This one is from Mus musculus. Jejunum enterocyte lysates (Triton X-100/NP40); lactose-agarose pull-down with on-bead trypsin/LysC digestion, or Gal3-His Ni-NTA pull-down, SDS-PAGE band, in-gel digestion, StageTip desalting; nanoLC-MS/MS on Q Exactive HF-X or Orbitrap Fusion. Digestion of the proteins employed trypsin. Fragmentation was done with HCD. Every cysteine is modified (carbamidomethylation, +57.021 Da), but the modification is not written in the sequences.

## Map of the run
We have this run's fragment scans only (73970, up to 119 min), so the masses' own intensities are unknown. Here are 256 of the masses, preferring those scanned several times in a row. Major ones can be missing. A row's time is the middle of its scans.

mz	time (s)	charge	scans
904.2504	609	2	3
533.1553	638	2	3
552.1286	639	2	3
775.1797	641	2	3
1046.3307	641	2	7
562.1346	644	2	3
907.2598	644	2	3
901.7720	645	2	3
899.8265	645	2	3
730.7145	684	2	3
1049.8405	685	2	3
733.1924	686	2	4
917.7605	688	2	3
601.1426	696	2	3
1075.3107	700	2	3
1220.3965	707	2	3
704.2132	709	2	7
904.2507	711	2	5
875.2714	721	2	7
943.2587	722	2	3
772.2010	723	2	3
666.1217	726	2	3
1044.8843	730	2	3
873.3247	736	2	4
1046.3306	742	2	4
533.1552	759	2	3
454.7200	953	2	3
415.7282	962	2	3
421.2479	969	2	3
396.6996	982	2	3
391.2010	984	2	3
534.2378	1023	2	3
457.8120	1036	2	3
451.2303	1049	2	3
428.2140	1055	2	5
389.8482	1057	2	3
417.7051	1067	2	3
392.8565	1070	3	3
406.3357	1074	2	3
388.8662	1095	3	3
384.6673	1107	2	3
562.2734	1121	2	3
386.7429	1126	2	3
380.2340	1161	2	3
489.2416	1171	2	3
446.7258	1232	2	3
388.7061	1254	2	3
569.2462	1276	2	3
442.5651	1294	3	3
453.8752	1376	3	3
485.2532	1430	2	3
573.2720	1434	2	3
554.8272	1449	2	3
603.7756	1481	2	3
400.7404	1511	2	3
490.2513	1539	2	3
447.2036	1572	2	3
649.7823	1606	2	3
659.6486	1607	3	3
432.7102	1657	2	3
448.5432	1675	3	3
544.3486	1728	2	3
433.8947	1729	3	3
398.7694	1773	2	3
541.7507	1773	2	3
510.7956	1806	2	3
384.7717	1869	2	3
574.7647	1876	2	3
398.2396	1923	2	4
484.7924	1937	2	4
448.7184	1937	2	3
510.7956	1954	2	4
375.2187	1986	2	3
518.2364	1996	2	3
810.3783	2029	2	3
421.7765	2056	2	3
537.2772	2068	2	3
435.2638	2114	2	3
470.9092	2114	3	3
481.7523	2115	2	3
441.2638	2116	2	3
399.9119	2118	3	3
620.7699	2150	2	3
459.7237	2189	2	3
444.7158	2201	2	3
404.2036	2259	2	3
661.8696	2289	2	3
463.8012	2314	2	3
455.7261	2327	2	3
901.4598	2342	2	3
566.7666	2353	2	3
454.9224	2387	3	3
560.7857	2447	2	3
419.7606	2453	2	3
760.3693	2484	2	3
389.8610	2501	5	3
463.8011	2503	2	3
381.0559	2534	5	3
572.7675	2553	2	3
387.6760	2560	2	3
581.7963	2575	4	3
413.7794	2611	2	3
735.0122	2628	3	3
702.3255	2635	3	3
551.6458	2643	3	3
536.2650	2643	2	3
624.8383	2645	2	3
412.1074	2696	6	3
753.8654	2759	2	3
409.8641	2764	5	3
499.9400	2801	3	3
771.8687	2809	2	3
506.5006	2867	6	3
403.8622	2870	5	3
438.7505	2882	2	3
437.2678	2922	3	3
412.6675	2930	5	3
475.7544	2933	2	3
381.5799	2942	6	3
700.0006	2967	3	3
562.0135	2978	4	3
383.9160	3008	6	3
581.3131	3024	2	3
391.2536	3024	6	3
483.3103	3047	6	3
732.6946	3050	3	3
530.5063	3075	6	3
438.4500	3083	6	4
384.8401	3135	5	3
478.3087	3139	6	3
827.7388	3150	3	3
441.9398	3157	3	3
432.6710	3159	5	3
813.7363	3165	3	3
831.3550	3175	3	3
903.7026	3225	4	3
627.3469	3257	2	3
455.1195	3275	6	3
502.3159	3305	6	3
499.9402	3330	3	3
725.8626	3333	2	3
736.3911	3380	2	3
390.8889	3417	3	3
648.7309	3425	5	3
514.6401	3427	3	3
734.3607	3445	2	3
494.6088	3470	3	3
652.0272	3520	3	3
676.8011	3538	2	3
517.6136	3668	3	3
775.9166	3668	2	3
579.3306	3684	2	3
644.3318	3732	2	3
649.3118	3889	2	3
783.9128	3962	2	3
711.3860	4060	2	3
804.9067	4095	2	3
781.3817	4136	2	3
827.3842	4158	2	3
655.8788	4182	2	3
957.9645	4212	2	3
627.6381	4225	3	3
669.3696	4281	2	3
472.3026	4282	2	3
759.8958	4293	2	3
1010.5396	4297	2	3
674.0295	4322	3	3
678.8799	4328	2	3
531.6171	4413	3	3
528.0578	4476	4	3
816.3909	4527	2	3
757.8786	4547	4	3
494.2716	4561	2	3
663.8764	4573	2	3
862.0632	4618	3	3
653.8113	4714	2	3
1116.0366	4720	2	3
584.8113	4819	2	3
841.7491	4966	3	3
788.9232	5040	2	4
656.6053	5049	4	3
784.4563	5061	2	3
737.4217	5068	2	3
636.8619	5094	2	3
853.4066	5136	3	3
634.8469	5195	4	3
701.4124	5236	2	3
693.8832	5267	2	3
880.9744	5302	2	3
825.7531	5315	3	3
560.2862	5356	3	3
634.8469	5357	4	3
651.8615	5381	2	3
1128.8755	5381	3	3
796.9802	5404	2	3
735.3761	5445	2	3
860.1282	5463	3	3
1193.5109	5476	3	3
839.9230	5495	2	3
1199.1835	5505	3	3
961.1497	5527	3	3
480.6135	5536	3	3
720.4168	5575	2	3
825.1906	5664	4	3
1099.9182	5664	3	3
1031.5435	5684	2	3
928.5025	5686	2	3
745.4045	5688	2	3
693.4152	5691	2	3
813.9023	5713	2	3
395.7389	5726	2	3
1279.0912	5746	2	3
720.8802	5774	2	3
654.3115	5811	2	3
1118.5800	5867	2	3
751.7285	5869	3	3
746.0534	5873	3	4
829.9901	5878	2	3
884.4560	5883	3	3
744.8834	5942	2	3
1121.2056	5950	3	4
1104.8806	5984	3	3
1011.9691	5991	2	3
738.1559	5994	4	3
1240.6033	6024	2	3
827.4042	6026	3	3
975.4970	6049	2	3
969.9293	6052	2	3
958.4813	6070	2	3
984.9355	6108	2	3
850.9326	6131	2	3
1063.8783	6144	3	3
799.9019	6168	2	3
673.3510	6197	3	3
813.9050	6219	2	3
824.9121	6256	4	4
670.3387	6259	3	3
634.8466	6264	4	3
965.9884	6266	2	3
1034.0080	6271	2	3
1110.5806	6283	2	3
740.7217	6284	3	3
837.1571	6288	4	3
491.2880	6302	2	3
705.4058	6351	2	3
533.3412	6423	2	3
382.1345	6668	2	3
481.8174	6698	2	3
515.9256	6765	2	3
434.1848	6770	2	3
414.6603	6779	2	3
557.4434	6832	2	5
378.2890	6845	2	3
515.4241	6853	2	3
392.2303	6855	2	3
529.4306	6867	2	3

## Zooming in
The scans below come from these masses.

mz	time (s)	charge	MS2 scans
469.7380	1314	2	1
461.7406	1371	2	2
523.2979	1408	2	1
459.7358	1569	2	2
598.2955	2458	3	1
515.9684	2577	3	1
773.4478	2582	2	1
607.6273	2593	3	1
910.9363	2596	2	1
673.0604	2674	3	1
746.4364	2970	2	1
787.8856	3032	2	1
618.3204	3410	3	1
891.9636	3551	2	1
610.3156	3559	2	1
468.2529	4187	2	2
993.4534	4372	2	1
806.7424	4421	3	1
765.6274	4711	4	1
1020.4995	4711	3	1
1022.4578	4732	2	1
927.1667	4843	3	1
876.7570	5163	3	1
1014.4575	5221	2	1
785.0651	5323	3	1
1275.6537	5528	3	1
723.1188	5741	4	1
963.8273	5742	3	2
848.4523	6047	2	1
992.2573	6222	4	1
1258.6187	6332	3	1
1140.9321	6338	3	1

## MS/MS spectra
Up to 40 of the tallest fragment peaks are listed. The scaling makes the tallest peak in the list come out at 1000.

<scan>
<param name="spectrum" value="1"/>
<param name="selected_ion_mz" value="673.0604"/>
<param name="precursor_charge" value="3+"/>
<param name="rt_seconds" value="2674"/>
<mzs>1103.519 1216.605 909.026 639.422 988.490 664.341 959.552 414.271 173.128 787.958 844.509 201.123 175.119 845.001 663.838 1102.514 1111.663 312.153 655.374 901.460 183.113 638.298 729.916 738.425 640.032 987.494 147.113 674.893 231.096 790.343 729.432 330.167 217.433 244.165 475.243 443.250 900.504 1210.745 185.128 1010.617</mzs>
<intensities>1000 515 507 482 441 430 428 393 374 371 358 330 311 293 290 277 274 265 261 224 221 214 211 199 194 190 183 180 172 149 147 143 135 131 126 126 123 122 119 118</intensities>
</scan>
Identified fragments:
147.113 y1
414.271 y4
639.422 y6
1010.617 y9
1111.663 y10
1210.745 y11
738.425 y13++
787.958 y14++
844.509 y15++
909.026 y16++
959.552 y17++
640.032 y17+++
201.123 b2
330.167 b3
443.250 b4
729.432 y13-H2O++
729.916 y13-NH3++
900.504 y16-NH3++
183.113 b2-H2O
312.153 b3-H2O
173.128 a2
231.096 int TE
Best candidate: VTELVQHVTGWKPKPGLK
Probability: 0.99

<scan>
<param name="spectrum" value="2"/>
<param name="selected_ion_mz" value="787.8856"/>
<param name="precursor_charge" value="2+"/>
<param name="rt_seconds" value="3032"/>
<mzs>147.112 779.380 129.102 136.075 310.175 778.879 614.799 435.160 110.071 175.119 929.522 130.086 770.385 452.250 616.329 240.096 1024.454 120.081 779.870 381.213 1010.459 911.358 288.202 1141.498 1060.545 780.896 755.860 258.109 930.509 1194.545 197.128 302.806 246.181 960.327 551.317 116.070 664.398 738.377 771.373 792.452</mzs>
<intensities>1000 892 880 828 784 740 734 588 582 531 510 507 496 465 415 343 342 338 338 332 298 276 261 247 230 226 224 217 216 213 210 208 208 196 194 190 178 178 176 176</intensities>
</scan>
Identified fragments:
147.112 y1
310.175 y2
381.213 y3
452.250 y4
551.317 y5
664.398 y6
792.452 y7
929.522 y8
1060.545 y9
258.109 b2
911.358 b7
1024.454 b8
1194.545 b10
129.102 y1-H2O
130.086 y1-NH3
240.096 b2-H2O
116.070 a1
778.879 parent-H2O++
779.380 parent-NH3++
110.071 imm(H)
136.075 imm(Y)
Best candidate: [Acetyl]-TNEQMHQLVAAYK
Probability: 0.85

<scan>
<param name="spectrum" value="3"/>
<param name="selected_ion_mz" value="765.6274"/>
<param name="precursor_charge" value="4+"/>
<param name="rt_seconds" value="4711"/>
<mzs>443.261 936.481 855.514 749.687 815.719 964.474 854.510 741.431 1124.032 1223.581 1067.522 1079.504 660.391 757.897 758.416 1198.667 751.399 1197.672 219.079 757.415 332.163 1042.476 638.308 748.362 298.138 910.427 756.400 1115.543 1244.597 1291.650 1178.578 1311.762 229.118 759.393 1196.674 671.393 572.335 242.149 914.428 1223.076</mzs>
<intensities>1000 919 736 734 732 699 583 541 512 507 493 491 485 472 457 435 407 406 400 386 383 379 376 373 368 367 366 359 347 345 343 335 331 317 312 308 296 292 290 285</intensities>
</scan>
Identified fragments:
572.335 y4
758.416 y5
1115.543 y8
1244.597 y9
1124.032 y18++
749.687 y18+++
1223.076 y20++
815.719 y20+++
1223.581 y20++ isotope
Best candidate: SLVESVPTPSM[Oxidation]NKESNVEEEVWHFLR
Probability: 0.60

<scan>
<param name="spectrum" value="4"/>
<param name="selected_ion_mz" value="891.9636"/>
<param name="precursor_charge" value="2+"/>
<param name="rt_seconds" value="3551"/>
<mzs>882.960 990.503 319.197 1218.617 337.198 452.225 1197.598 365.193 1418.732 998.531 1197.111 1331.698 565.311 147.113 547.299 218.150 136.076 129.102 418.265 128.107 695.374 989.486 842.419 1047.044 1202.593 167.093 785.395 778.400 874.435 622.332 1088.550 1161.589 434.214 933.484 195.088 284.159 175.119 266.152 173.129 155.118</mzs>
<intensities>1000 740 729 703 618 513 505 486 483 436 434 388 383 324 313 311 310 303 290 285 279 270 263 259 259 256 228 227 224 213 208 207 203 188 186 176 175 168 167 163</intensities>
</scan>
Identified fragments:
147.113 y1
218.150 y2
319.197 y3
418.265 y4
695.374 y6
998.531 y9
1161.589 y10
1218.617 y11
1331.698 y12
1418.732 y13
778.400 y14++
365.193 b4
452.225 b5
565.311 b6
622.332 b7
785.395 b8
842.419 b9
989.486 b10
1088.550 b11
1202.593 b12
129.102 y1-H2O
434.214 b5-H2O
547.299 b6-H2O
337.198 a4
882.960 parent-H2O++
167.093 int GH-CO
195.088 int GH
136.076 imm(Y)
Best candidate: VAGHSLGYGFVNYVTAK
Probability: 0.99

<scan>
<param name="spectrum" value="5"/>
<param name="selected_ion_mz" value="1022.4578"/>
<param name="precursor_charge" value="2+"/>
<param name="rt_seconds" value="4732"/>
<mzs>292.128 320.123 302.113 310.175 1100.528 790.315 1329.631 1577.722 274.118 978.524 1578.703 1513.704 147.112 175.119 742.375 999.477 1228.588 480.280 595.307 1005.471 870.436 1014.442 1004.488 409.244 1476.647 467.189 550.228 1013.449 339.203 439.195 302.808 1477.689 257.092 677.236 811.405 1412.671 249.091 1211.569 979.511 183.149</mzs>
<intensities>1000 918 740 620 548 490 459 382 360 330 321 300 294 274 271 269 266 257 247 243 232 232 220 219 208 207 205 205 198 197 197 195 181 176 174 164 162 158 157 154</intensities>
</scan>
Identified fragments:
147.112 y1
310.175 y2
409.244 y3
480.280 y4
595.307 y5
742.375 y6
870.436 y7
999.477 y8
1100.528 y9
1228.588 y10
1329.631 y11
1577.722 y13
320.123 b2
467.189 b3
1412.671 y12-CH4SO
1513.704 y13-CH4SO
302.113 b2-H2O
550.228 b4-H2O
292.128 a2
439.195 a3
1013.449 parent-H2O++
249.091 int TM[Oxidation]
Best candidate: [Acetyl]-NYFTM[Oxidation]TQTEQFDAVYK
Probability: 0.80

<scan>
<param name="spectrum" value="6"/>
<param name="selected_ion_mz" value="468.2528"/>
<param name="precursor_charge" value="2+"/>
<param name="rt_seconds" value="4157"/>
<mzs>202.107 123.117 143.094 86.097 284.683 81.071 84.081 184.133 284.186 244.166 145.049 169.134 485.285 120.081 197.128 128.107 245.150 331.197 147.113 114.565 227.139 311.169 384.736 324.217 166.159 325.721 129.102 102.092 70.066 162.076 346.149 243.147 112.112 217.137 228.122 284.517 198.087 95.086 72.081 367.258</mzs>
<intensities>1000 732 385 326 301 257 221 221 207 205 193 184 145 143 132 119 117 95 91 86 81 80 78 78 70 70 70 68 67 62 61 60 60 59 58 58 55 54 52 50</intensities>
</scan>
Identified fragments:
147.113 y1
244.166 y2
331.197 y3
197.128 b2
311.169 b3
129.102 y1-H2O
227.139 y2-NH3
112.112 a1
169.134 a2
70.066 imm(P)
84.081 imm(K-NH3)
86.097 imm(L/I)
120.081 imm(F)
Best candidate: [Delta:H(2)C(2)]-LGNFFSPK
Probability: 0.65

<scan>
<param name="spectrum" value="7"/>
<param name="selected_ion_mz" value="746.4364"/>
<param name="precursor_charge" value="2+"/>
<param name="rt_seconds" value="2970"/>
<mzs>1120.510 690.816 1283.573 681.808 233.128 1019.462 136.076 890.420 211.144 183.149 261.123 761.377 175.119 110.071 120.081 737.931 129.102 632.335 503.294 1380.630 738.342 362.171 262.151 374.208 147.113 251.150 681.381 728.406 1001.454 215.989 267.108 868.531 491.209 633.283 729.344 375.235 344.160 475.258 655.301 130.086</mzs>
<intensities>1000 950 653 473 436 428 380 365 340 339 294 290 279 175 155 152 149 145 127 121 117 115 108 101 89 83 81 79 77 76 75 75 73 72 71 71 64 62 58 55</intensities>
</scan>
Identified fragments:
175.119 y1
868.531 y8
211.144 b2
681.381 y12-NH3++
183.149 a2
737.931 parent-NH3++
Best candidate: IPQERPAAVELLR
Probability: 0.90
Further peaks fit a co-eluting peptide: LPYTEEEEQLSR (2+), giving y2 262.151, b3 374.208, y3 375.235, b4 475.258, y4 503.294, y5 632.335, y6 761.377, y7 890.420, y8 1019.462, y9 1120.510, y10 1283.573, y11 1380.630

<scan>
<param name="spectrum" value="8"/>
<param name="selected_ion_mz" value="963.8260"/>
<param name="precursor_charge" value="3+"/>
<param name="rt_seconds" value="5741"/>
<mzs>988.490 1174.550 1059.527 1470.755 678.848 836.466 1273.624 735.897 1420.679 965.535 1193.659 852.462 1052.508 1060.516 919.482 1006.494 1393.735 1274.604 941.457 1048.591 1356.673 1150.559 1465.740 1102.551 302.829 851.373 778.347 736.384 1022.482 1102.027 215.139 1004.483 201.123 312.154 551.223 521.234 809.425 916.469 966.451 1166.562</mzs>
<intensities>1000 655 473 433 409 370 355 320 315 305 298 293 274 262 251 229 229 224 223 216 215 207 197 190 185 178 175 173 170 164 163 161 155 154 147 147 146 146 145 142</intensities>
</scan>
Identified fragments:
551.223 y4
778.347 y6
988.490 y8
1059.527 y9
1174.550 y10
1273.624 y11
1420.679 y12
836.466 b8
1356.673 b12
678.848 b12++
Best candidate: KIHESAGLPFFEIFVDAPLNICESR
Probability: 0.90

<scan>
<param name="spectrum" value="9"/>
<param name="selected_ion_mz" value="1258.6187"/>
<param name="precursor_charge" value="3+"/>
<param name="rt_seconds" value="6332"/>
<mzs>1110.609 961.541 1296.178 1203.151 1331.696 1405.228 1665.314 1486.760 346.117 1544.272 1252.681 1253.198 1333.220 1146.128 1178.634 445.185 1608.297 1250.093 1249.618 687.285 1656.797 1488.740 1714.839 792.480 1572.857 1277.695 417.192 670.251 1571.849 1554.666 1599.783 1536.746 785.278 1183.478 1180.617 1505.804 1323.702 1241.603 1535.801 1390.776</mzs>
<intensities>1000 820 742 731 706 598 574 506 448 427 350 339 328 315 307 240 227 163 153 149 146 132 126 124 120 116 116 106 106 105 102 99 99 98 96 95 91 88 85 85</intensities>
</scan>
Identified fragments:
1571.849 y14
961.541 y17++
1110.609 y20++
1146.128 y21++
1203.151 y22++
1252.681 y23++
1296.178 y24++
1331.696 y25++
1405.228 y26++
1486.760 y27++
1544.272 y28++
1608.297 y29++
1665.314 y30++
346.117 b3
445.185 b4
687.285 b6
1183.478 b10
1554.666 b14
1535.801 y28-NH3++
1599.783 y29-NH3++
1656.797 y30-NH3++
670.251 b6-NH3
785.278 b7-NH3
417.192 a4
1572.857 y14 isotope
Best candidate: GCQVNQDYFASVNAPSNPPRPAIVVLLMSMVNER
Probability: 0.90
Further peaks fit a co-eluting peptide: FYTEDGNWDLVGNNTPIFFIR (2+), giving y10 1178.634, y11 1277.695, y12 1390.776, y13 1505.804

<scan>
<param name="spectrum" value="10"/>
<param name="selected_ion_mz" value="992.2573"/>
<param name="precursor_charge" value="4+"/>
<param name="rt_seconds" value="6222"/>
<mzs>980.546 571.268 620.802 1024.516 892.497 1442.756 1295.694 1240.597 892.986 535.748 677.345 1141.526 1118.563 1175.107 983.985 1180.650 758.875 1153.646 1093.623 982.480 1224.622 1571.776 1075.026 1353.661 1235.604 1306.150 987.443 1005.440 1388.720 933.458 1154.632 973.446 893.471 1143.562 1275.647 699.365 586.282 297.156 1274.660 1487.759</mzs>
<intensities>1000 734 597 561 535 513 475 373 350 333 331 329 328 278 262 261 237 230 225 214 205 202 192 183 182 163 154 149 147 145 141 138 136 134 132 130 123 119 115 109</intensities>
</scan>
Identified fragments:
1024.516 y18++
1075.026 y19++
1118.563 y20++
1175.107 y21++
1224.622 y22++
1306.150 y23++
535.748 b9++
1141.526 b10
571.268 b10++
1240.597 b11
620.802 b11++
1353.661 b12
677.345 b12++
758.875 b13++
Best candidate: CLRPEDVAEAVIYVLSTPPHVQVGDIQM[Oxidation]RPTEQVT with an M+2 precursor
Probability: 0.70
Next best: CLRPEDVAEAVIYVLSTPPH[Oxidation]VQVGDIQMRPTEQVT with an M+2 precursor (0.15)
The fragments leave the site open.

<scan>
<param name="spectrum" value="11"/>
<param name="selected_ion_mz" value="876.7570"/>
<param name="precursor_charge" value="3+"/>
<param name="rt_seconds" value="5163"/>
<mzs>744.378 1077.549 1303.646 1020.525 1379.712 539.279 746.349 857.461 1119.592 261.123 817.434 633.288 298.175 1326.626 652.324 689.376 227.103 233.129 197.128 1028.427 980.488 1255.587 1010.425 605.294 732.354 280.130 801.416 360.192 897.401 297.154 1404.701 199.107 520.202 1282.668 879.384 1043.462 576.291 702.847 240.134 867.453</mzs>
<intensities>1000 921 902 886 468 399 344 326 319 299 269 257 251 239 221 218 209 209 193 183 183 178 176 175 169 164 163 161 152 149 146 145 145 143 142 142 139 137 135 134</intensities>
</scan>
Identified fragments:
576.291 y5
689.376 y6
817.434 y7
980.488 y8
1077.549 y9
539.279 y9++
1303.646 y11
652.324 y11++
1404.701 y12
702.847 y12++
520.202 b5
633.288 b6
897.401 b8
1028.427 b9
879.384 b8-H2O
1010.425 b9-H2O
605.294 a6
197.128 int PV
199.107 int TP
227.103 int PE
233.129 int PY-CO
261.123 int PY
298.175 int PVT
Best candidate: PSDYGIYTMPVTPEPYQLCAVAR
Probability: 0.99

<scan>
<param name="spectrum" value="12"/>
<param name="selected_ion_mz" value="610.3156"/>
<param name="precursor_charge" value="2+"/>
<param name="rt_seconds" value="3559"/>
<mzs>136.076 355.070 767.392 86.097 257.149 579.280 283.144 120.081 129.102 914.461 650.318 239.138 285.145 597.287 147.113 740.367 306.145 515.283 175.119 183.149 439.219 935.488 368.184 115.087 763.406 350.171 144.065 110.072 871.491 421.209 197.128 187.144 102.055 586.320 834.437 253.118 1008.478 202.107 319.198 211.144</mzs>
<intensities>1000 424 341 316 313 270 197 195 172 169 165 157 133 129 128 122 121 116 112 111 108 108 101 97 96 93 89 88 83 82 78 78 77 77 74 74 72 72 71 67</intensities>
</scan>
Identified fragments:
147.113 y1
579.280 y5
650.318 y6
763.406 y7
834.437 y8
935.488 y9
285.145 b2
129.102 y1-H2O
515.283 y5-CH4SO
586.320 y6-CH4SO
871.491 y9-CH4SO
368.184 b3-H2O
439.219 b4-H2O
144.065 a1
257.149 a2
86.097 imm(L/I)
102.055 imm(E)
Best candidate: [Acetyl]-EITALAPSTM[Oxidation]K
Probability: 0.80

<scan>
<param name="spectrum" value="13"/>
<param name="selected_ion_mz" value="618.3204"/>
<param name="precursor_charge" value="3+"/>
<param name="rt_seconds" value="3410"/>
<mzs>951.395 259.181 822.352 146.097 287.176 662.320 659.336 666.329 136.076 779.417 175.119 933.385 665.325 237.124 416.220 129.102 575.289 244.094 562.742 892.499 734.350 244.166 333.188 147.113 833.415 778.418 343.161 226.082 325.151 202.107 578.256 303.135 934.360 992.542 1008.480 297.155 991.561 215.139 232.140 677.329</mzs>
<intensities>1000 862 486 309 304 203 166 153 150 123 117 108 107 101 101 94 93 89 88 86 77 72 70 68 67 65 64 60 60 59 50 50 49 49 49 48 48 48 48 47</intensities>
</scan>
Identified fragments:
147.113 y1
659.336 y6
578.256 b5
677.329 b6
734.350 b7
833.415 b8
129.102 y1-H2O
Best candidate: [Delta:H(2)C(2)]-EGHEVVGVFTIPDKDGK
Probability: 0.25

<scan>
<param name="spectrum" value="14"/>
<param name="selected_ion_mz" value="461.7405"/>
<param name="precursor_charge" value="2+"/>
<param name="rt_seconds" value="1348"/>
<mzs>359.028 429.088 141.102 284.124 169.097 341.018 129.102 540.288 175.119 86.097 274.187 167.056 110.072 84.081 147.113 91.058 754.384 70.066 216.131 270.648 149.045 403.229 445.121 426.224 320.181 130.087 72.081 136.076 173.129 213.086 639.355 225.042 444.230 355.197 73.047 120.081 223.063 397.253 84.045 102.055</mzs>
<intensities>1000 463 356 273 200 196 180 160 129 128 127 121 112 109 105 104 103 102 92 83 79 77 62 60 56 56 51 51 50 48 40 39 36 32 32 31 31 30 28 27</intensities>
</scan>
Identified fragments:
175.119 y1
274.187 y2
403.229 y3
540.288 y4
270.648 y4++
639.355 y5
320.181 y5++
754.384 y6
169.097 b2
284.124 b3
70.066 a1
141.102 a2
72.081 imm(V)
84.045 imm(E-H2O)
102.055 imm(E)
110.072 imm(H)
Best candidate: [Delta:H(2)C(2)]-AADVHEVR
Probability: 0.70

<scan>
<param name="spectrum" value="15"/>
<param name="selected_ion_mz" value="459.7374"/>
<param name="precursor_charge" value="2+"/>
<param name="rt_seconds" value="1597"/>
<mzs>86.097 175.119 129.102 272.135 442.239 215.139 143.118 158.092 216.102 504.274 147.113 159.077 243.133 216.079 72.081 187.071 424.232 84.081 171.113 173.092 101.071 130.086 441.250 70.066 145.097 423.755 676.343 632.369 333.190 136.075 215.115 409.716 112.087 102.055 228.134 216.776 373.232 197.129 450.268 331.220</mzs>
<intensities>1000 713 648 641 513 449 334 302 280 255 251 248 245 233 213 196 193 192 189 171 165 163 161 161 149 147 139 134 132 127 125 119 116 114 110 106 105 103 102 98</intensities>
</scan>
Identified fragments:
147.113 y1
333.190 y2
676.343 y5
243.133 b2
129.102 y1-H2O
130.086 y1-NH3
215.139 a2
84.081 imm(K-NH3)
86.097 imm(L/I)
101.071 imm(Q)
102.055 imm(E)
Best candidate: LEQSQWK
Probability: 0.85

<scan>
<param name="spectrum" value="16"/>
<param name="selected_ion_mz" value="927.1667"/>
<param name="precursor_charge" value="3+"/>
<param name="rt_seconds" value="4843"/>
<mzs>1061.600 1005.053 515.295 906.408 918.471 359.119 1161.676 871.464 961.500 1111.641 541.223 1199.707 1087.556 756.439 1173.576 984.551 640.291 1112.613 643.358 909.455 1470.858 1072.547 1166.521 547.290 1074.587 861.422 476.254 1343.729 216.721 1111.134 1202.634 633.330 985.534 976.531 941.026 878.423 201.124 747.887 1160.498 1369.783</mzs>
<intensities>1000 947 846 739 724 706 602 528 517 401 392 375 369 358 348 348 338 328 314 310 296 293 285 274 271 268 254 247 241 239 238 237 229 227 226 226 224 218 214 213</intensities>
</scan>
Identified fragments:
941.026 y18++
976.531 y19++
1005.053 y20++
1061.600 y21++
1111.134 y22++
359.119 b3
541.223 b5-H2O
640.291 b6-H2O
1111.641 y22++ isotope
Best candidate: DDQVTVIGAGVTLHEALAAAESLKKDK
Probability: 0.90
Further peaks fit a co-eluting peptide: HGNPNSEGLPYWPVM[Oxidation]DHDEQYLQLDIQPSVGR (4+), giving y5 515.295, y7 756.439, y8 871.464, b9 906.408, y9 984.551, y10 1112.613, b11 1166.521

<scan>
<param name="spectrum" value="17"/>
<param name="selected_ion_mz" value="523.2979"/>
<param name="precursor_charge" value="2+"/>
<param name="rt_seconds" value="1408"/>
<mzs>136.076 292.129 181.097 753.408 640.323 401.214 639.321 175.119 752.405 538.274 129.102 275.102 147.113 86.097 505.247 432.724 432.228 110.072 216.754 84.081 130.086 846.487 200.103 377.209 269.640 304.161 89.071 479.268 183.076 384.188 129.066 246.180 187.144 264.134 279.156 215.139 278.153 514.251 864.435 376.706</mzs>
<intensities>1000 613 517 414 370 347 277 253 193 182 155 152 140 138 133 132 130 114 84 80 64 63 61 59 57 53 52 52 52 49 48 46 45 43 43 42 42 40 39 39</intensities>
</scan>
Identified fragments:
147.113 y1
846.487 y7
200.103 b2
129.102 y1-H2O
130.086 y1-NH3
479.268 y8-NH3++
183.076 b2-NH3
84.081 imm(K-NH3)
86.097 imm(L/I)
Best candidate: AQDIETLKK
Probability: 0.85
Next best: QALSEEIKK (0.05)
Another sequence also explains some of the peaks.
Further peaks fit a co-eluting peptide: YQITHPER (2+), giving y1 175.119, b2 292.129, y2 304.161, y3 401.214, y4 538.274, y5 639.321, y6 752.405

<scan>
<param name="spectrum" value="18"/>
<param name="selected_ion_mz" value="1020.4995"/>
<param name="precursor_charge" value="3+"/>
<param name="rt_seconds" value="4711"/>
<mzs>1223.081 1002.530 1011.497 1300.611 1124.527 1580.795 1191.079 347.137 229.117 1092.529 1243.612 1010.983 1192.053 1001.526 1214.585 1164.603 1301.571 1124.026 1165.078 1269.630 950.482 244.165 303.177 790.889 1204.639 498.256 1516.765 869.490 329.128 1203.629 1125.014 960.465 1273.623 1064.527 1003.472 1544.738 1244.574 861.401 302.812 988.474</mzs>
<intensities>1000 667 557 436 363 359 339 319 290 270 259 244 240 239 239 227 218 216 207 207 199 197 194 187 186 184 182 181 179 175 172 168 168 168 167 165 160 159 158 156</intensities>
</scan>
Identified fragments:
1544.738 y12
1124.026 y18++
1223.081 y20++
1244.574 b22++
1191.079 y20-CH4SO++
1214.585 y20-NH3++
498.256 b5-H2O
1124.527 y18++ isotope
Best candidate: SLVESVPTPSM[Oxidation]NKESNVEEEVWHFLR
Probability: 0.60

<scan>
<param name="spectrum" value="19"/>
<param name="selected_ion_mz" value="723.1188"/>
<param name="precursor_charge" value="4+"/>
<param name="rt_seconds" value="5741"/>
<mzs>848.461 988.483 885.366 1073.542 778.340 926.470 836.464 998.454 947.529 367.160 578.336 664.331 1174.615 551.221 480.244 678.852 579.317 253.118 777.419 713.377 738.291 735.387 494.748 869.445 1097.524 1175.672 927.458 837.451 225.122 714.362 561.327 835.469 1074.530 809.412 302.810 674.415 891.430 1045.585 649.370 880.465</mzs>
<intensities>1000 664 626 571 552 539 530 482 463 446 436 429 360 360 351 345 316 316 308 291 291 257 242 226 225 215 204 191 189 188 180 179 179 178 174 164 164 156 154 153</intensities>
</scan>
Same neutral mass as scan 8, at another charge and at about the same time. Recurring here: scan 8's b8, b12++, y4, y6 and y8.
Identified fragments:
551.221 y4
778.340 y6
891.430 y7
988.483 y8
494.748 y8++
836.464 b8
678.852 b12++
735.387 b13++
Best candidate: KIHESAGLPFFEIFVDAPLNICESR
Probability: 0.90
Further peaks fit a co-eluting peptide: ADHGDEIFLVFGYQFGNIK (3+), giving y7 869.445, b8 885.366, y8 926.470, b9 998.454, y9 1073.542, b10 1097.524

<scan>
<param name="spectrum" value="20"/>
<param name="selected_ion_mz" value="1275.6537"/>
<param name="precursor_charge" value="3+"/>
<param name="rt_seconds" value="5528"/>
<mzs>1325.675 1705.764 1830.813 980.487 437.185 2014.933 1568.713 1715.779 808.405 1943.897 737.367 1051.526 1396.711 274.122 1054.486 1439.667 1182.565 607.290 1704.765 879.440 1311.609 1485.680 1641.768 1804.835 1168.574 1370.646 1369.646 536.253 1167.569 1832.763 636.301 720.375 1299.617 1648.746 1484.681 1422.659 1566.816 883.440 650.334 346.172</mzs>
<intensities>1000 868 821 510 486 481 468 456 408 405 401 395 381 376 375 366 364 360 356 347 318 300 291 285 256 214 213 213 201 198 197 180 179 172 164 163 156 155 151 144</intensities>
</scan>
Identified fragments:
1325.675 y11
1396.711 y12
1566.816 y14
Best candidate: VAADTFTALKNPNAM[Oxidation]LVNLEEGLAPTYQDVLYQAK
Probability: 0.60
Further peaks fit a co-eluting peptide: LCYVALDFEQEMATAASSSSLEK (2+), giving b2 274.122, b3 437.185, b4 536.253, b5 607.290, y6 650.334, b6 720.375, y7 737.367, y8 808.405, y9 879.440, y10 980.487, y11 1051.526, y12 1182.565, y13 1311.609, y14 1439.667, y15 1568.713, y16 1715.779, y17 1830.813, y18 1943.897, y19 2014.933

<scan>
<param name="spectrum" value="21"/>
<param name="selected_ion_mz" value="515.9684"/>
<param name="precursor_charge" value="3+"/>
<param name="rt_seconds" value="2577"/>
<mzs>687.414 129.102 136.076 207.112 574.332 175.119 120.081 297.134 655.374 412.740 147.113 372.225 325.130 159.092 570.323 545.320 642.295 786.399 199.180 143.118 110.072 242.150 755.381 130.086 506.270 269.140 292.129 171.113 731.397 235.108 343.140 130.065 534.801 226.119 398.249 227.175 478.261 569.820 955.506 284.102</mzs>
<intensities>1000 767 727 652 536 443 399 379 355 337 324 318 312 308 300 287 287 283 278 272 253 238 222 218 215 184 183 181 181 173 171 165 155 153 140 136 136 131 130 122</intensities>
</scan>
Identified fragments:
147.113 y1
372.225 y3
398.249 b3
545.320 b4
731.397 b5
129.102 y1-H2O
130.086 y1-NH3
120.081 imm(F)
159.092 imm(W)
Best candidate: RLQFWTKTLPQK
Probability: 0.90

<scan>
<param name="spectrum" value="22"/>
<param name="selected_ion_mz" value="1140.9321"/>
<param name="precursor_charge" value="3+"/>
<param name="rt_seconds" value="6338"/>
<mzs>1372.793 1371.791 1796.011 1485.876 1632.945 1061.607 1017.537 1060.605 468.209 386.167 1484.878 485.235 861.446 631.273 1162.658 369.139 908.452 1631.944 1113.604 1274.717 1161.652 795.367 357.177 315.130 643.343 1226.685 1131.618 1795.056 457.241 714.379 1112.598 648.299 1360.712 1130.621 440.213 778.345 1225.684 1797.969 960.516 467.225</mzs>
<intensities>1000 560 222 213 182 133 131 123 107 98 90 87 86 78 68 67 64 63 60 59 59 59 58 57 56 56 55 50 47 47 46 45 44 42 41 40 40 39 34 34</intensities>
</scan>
Identified fragments:
643.343 y5
714.379 y6
861.446 y7
960.516 y8
1017.537 y9
1130.621 y10
1360.712 y12
1113.604 y10-NH3
1131.618 y10 isotope
Best candidate: VWNPAFDVTPHELITGGIITELGVFAPEELR
Probability: 0.60

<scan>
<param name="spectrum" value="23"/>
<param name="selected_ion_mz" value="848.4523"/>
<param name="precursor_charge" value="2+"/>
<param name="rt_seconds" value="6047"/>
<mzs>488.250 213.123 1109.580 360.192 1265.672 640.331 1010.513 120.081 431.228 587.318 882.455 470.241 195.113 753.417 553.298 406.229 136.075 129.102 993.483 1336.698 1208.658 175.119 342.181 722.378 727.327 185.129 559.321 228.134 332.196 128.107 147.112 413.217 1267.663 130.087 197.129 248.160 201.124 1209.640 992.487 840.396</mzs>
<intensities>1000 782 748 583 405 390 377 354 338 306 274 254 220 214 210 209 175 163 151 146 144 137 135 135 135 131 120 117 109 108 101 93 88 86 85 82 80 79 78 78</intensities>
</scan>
Identified fragments:
147.112 y1
248.160 y2
406.229 y4
553.298 y5
640.331 y6
753.417 y7
882.455 y8
1010.513 y9
1109.580 y10
1208.658 y11
1265.672 y12
1336.698 y13
213.123 b2
360.192 b3
431.228 b4
488.250 b5
587.318 b6
129.102 y1-H2O
130.087 y1-NH3
993.483 y9-NH3
195.113 b2-H2O
342.181 b3-H2O
413.217 b4-H2O
470.241 b5-H2O
128.107 a1
185.129 a2
332.196 a3
559.321 a6
201.124 int IS
228.134 int VQ
120.081 imm(F)
Best candidate: [Acetyl]-LGFAGVVQEISFGTTK
Probability: 0.65

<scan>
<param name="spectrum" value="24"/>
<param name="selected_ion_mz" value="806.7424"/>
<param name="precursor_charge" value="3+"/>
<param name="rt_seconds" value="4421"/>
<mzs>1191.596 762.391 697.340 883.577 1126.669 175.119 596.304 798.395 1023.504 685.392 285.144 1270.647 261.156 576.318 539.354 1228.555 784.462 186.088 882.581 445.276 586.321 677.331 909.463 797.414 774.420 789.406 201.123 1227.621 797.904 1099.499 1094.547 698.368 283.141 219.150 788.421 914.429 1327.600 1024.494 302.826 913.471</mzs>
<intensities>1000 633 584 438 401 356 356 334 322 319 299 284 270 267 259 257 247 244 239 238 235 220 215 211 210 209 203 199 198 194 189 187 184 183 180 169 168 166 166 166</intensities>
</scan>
Identified fragments:
261.156 y3
445.276 y5
576.318 y6
762.391 y7
909.463 y8
1023.504 y9
1094.547 y10
1191.596 y11
596.304 y11++
586.321 b5
685.392 b6
784.462 b7
1227.621 b11
698.368 b13++
186.088 int GQ
283.141 int PAN
Best candidate: TEKQVVVEGQEPANFWMALGGK
Probability: 0.99

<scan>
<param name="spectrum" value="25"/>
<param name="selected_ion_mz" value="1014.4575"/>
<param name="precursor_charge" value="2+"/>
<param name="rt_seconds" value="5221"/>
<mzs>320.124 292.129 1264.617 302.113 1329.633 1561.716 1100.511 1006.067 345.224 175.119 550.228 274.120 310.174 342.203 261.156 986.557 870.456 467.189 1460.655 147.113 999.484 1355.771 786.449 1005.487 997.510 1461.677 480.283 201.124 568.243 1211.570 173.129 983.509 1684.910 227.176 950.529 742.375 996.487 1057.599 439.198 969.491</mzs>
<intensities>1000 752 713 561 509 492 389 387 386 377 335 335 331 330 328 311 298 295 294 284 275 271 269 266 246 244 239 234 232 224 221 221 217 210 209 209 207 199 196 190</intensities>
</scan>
Identified fragments:
147.113 y1
310.174 y2
480.283 y4
742.375 y6
999.484 y8
1100.511 y9
1329.633 y11
1460.655 y12
1561.716 y13
320.124 b2
467.189 b3
568.243 b4
1211.570 y10-NH3
302.113 b2-H2O
550.228 b4-H2O
292.129 a2
439.198 a3
Best candidate: [Acetyl]-NYFTMTQTEQFDAVYK
Probability: 0.85

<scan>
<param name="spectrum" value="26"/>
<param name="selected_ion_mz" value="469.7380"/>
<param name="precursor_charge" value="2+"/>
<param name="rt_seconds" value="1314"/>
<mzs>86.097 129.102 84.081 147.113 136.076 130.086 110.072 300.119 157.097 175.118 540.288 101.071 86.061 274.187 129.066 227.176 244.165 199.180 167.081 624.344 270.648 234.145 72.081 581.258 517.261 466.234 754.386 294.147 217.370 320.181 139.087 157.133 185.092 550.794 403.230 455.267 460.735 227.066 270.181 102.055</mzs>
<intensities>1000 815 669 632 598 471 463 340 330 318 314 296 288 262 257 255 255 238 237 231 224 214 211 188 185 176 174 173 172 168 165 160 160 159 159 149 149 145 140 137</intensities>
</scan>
Identified fragments:
175.118 y1
274.187 y2
403.230 y3
540.288 y4
270.648 y4++
320.181 y5++
754.386 y6
185.092 b2
300.119 b3
167.081 b2-H2O
86.061 a1
157.097 a2
460.735 parent-H2O++
72.081 imm(V)
102.055 imm(E)
110.072 imm(H)
Best candidate: [Acetyl]-AADVHEVR
Probability: 0.80

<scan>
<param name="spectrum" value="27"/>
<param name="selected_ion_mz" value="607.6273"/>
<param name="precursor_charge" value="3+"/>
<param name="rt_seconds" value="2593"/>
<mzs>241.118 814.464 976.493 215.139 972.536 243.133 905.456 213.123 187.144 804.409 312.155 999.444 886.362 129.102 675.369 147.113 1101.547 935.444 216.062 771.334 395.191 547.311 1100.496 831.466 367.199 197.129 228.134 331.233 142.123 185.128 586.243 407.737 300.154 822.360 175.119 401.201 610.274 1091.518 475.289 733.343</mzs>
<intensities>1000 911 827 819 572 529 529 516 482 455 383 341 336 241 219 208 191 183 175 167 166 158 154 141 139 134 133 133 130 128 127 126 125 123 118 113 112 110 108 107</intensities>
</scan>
Identified fragments:
175.119 y1
610.274 y10++
733.343 y12++
228.134 b3
1100.496 y9-H2O
976.493 b9-H2O
Best candidate: GAVQFVTQYQHS[Formyl]SGQR
Probability: 0.15
Next best: GAVQFVTQYQHSS[Formyl]GQR (0.15)
The fragments leave the site open.

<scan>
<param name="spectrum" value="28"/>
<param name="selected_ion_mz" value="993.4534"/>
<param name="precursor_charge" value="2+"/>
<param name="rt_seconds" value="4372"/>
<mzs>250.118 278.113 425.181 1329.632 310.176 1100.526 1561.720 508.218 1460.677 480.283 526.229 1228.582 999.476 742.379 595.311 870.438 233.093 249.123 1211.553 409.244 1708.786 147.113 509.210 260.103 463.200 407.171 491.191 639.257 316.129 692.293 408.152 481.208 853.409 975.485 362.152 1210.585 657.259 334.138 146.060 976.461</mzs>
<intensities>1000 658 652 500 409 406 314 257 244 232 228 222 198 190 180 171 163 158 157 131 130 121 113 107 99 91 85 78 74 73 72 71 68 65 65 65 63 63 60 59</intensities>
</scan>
Compared with scan 25, the neutral mass is about 42.01 Da lighter. Recurring here: scan 25's y2, y4, y6, y8, y9, y11, y12 and y13. Moved by the same mass: scan 25's b2 to 278.113, b3 to 425.181, b4 to 526.229.
Identified fragments:
147.113 y1
310.176 y2
409.244 y3
480.283 y4
595.311 y5
742.379 y6
870.438 y7
999.476 y8
1100.526 y9
1228.582 y10
1329.632 y11
1460.677 y12
1561.720 y13
1708.786 y14
278.113 b2
425.181 b3
526.229 b4
853.409 y7-NH3
1211.553 y10-NH3
260.103 b2-H2O
407.171 b3-H2O
408.152 b3-NH3
508.218 b4-H2O
639.257 b5-H2O
250.118 a2
249.123 int FT
334.138 int FDA
481.208 int FTMT
Best candidate: NYFTMTQTEQFDAVYK
Probability: 0.99

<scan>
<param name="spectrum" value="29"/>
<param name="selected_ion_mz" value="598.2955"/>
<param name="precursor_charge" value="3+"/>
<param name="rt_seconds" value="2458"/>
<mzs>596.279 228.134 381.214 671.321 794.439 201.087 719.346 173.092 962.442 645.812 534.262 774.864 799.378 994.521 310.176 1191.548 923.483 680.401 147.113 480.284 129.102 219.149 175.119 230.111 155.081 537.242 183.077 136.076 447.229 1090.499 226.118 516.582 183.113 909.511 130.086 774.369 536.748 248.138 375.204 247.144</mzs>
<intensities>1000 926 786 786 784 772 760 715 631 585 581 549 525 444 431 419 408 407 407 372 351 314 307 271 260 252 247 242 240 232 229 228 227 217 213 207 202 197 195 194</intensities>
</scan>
Identified fragments:
175.119 y1
447.229 y4
534.262 y5
671.321 y6
799.378 y7
962.442 y8
1090.499 y9
1191.548 y10
596.279 y10++
645.812 y11++
719.346 y12++
228.134 b3
536.748 y9-H2O++
537.242 y9-NH3++
774.369 y13-H2O++
774.864 y13-NH3++
219.149 int FV-CO
230.111 int TQ
247.144 int FV
375.204 int VQF
136.076 imm(Y)
Best candidate: GAVQFVTQYQHSSGQR
Probability: 0.99

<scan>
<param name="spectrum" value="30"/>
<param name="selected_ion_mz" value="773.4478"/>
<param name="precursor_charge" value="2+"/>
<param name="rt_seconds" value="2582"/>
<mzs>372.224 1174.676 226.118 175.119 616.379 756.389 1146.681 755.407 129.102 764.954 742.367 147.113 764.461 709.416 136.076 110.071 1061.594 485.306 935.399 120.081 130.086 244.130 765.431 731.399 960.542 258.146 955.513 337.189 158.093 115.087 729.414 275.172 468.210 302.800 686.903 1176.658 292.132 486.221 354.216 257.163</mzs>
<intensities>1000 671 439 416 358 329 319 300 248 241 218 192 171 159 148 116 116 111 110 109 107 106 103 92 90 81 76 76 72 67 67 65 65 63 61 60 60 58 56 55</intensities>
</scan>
Same neutral mass as scan 21, in a different charge state and at about the same time. Recurring here: scan 21's b5, y1 and y3.
Identified fragments:
147.113 y1
275.172 y2
372.224 y3
485.306 y4
731.399 b5
960.542 b7
1061.594 b8
1174.676 b9
129.102 y1-H2O
130.086 y1-NH3
257.163 y2-H2O
258.146 y2-NH3
354.216 y3-H2O
1146.681 a9
120.081 imm(F)
Best candidate: RLQFWTKTLPQK
Probability: 0.99

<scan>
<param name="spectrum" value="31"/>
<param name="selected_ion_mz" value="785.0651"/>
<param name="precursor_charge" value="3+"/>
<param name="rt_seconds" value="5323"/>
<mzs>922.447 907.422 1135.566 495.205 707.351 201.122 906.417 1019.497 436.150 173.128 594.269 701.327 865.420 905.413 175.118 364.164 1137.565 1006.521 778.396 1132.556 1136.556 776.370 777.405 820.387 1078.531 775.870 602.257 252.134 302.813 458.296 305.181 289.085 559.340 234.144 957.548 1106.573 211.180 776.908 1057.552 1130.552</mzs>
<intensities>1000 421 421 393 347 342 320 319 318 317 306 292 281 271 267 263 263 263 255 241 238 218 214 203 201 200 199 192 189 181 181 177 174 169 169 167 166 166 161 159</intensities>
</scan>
Identified fragments:
364.164 y3
495.205 y4
594.269 y5
707.351 y6
778.396 y7
865.420 y8
922.447 y9
1078.531 y11
1135.566 y12
201.122 b2
905.413 y9-NH3
1019.497 y21-H2O++
173.128 a2
602.257 int PGSTCV
Best candidate: VTPGSTCVVFGLGGVGSAIVMGCK
Probability: 0.90

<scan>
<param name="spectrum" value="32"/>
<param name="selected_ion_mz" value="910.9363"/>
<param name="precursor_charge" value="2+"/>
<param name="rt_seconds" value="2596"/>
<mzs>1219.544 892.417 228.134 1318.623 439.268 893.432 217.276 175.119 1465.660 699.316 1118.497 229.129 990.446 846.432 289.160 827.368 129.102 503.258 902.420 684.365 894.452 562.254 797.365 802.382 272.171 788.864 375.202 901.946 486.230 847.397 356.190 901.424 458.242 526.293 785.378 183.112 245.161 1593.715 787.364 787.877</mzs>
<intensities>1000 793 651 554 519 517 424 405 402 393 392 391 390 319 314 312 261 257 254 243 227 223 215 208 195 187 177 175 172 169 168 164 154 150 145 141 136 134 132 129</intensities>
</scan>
Identified fragments:
175.119 y1
562.254 y5
699.316 y6
827.368 y7
990.446 y8
1118.497 y9
1219.544 y10
1318.623 y11
1465.660 y12
1593.715 y13
797.365 y13++
228.134 b3
356.190 b4
503.258 b5
788.864 y13-NH3++
486.230 b5-NH3
901.946 parent-H2O++
902.420 parent-NH3++
375.202 int VQF
Best candidate: GAVQFVTQYQHSS[Formyl]GQR
Probability: 0.45
Next best: GAVQFVTQYQHS[Formyl]SGQR (0.45)
The fragments leave the site open.

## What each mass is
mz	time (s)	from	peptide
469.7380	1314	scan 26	[Acetyl]-AADVHEVR (uncertain)
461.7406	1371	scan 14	[Delta:H(2)C(2)]-AADVHEVR (uncertain)
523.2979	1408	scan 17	AQDIETLKK
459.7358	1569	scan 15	LEQSQWK
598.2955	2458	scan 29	GAVQFVTQYQHSSGQR
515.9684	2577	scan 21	RLQFWTKTLPQK
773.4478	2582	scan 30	RLQFWTKTLPQK
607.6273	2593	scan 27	GAVQFVTQYQHS[Formyl]SGQR (only a guess)
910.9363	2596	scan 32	GAVQFVTQYQHSS[Formyl]GQR (site uncertain)
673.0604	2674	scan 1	VTELVQHVTGWKPKPGLK
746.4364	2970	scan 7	IPQERPAAVELLR
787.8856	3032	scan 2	[Acetyl]-TNEQMHQLVAAYK
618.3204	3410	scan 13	[Delta:H(2)C(2)]-EGHEVVGVFTIPDKDGK (only a guess)
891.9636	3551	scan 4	VAGHSLGYGFVNYVTAK
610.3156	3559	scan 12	[Acetyl]-EITALAPSTM[Oxidation]K (uncertain)
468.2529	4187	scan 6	[Delta:H(2)C(2)]-LGNFFSPK (uncertain)
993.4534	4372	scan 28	NYFTMTQTEQFDAVYK
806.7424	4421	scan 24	TEKQVVVEGQEPANFWMALGGK
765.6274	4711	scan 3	SLVESVPTPSM[Oxidation]NKESNVEEEVWHFLR (uncertain)
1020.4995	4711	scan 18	SLVESVPTPSM[Oxidation]NKESNVEEEVWHFLR (uncertain)
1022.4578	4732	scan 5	[Acetyl]-NYFTM[Oxidation]TQTEQFDAVYK (uncertain)
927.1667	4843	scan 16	DDQVTVIGAGVTLHEALAAAESLKKDK
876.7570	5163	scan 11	PSDYGIYTMPVTPEPYQLCAVAR
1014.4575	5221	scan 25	[Acetyl]-NYFTMTQTEQFDAVYK
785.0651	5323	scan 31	VTPGSTCVVFGLGGVGSAIVMGCK
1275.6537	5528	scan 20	VAADTFTALKNPNAM[Oxidation]LVNLEEGLAPTYQDVLYQAK (uncertain)
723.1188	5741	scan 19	KIHESAGLPFFEIFVDAPLNICESR
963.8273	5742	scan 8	KIHESAGLPFFEIFVDAPLNICESR
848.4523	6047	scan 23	[Acetyl]-LGFAGVVQEISFGTTK (uncertain)
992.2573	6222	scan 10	CLRPEDVAEAVIYVLSTPPHVQVGDIQM[Oxidation]RPTEQVT with an M+2 precursor (uncertain)
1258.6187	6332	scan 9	GCQVNQDYFASVNAPSNPPRPAIVVLLMSMVNER
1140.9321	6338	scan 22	VWNPAFDVTPHELITGGIITELGVFAPEELR (uncertain)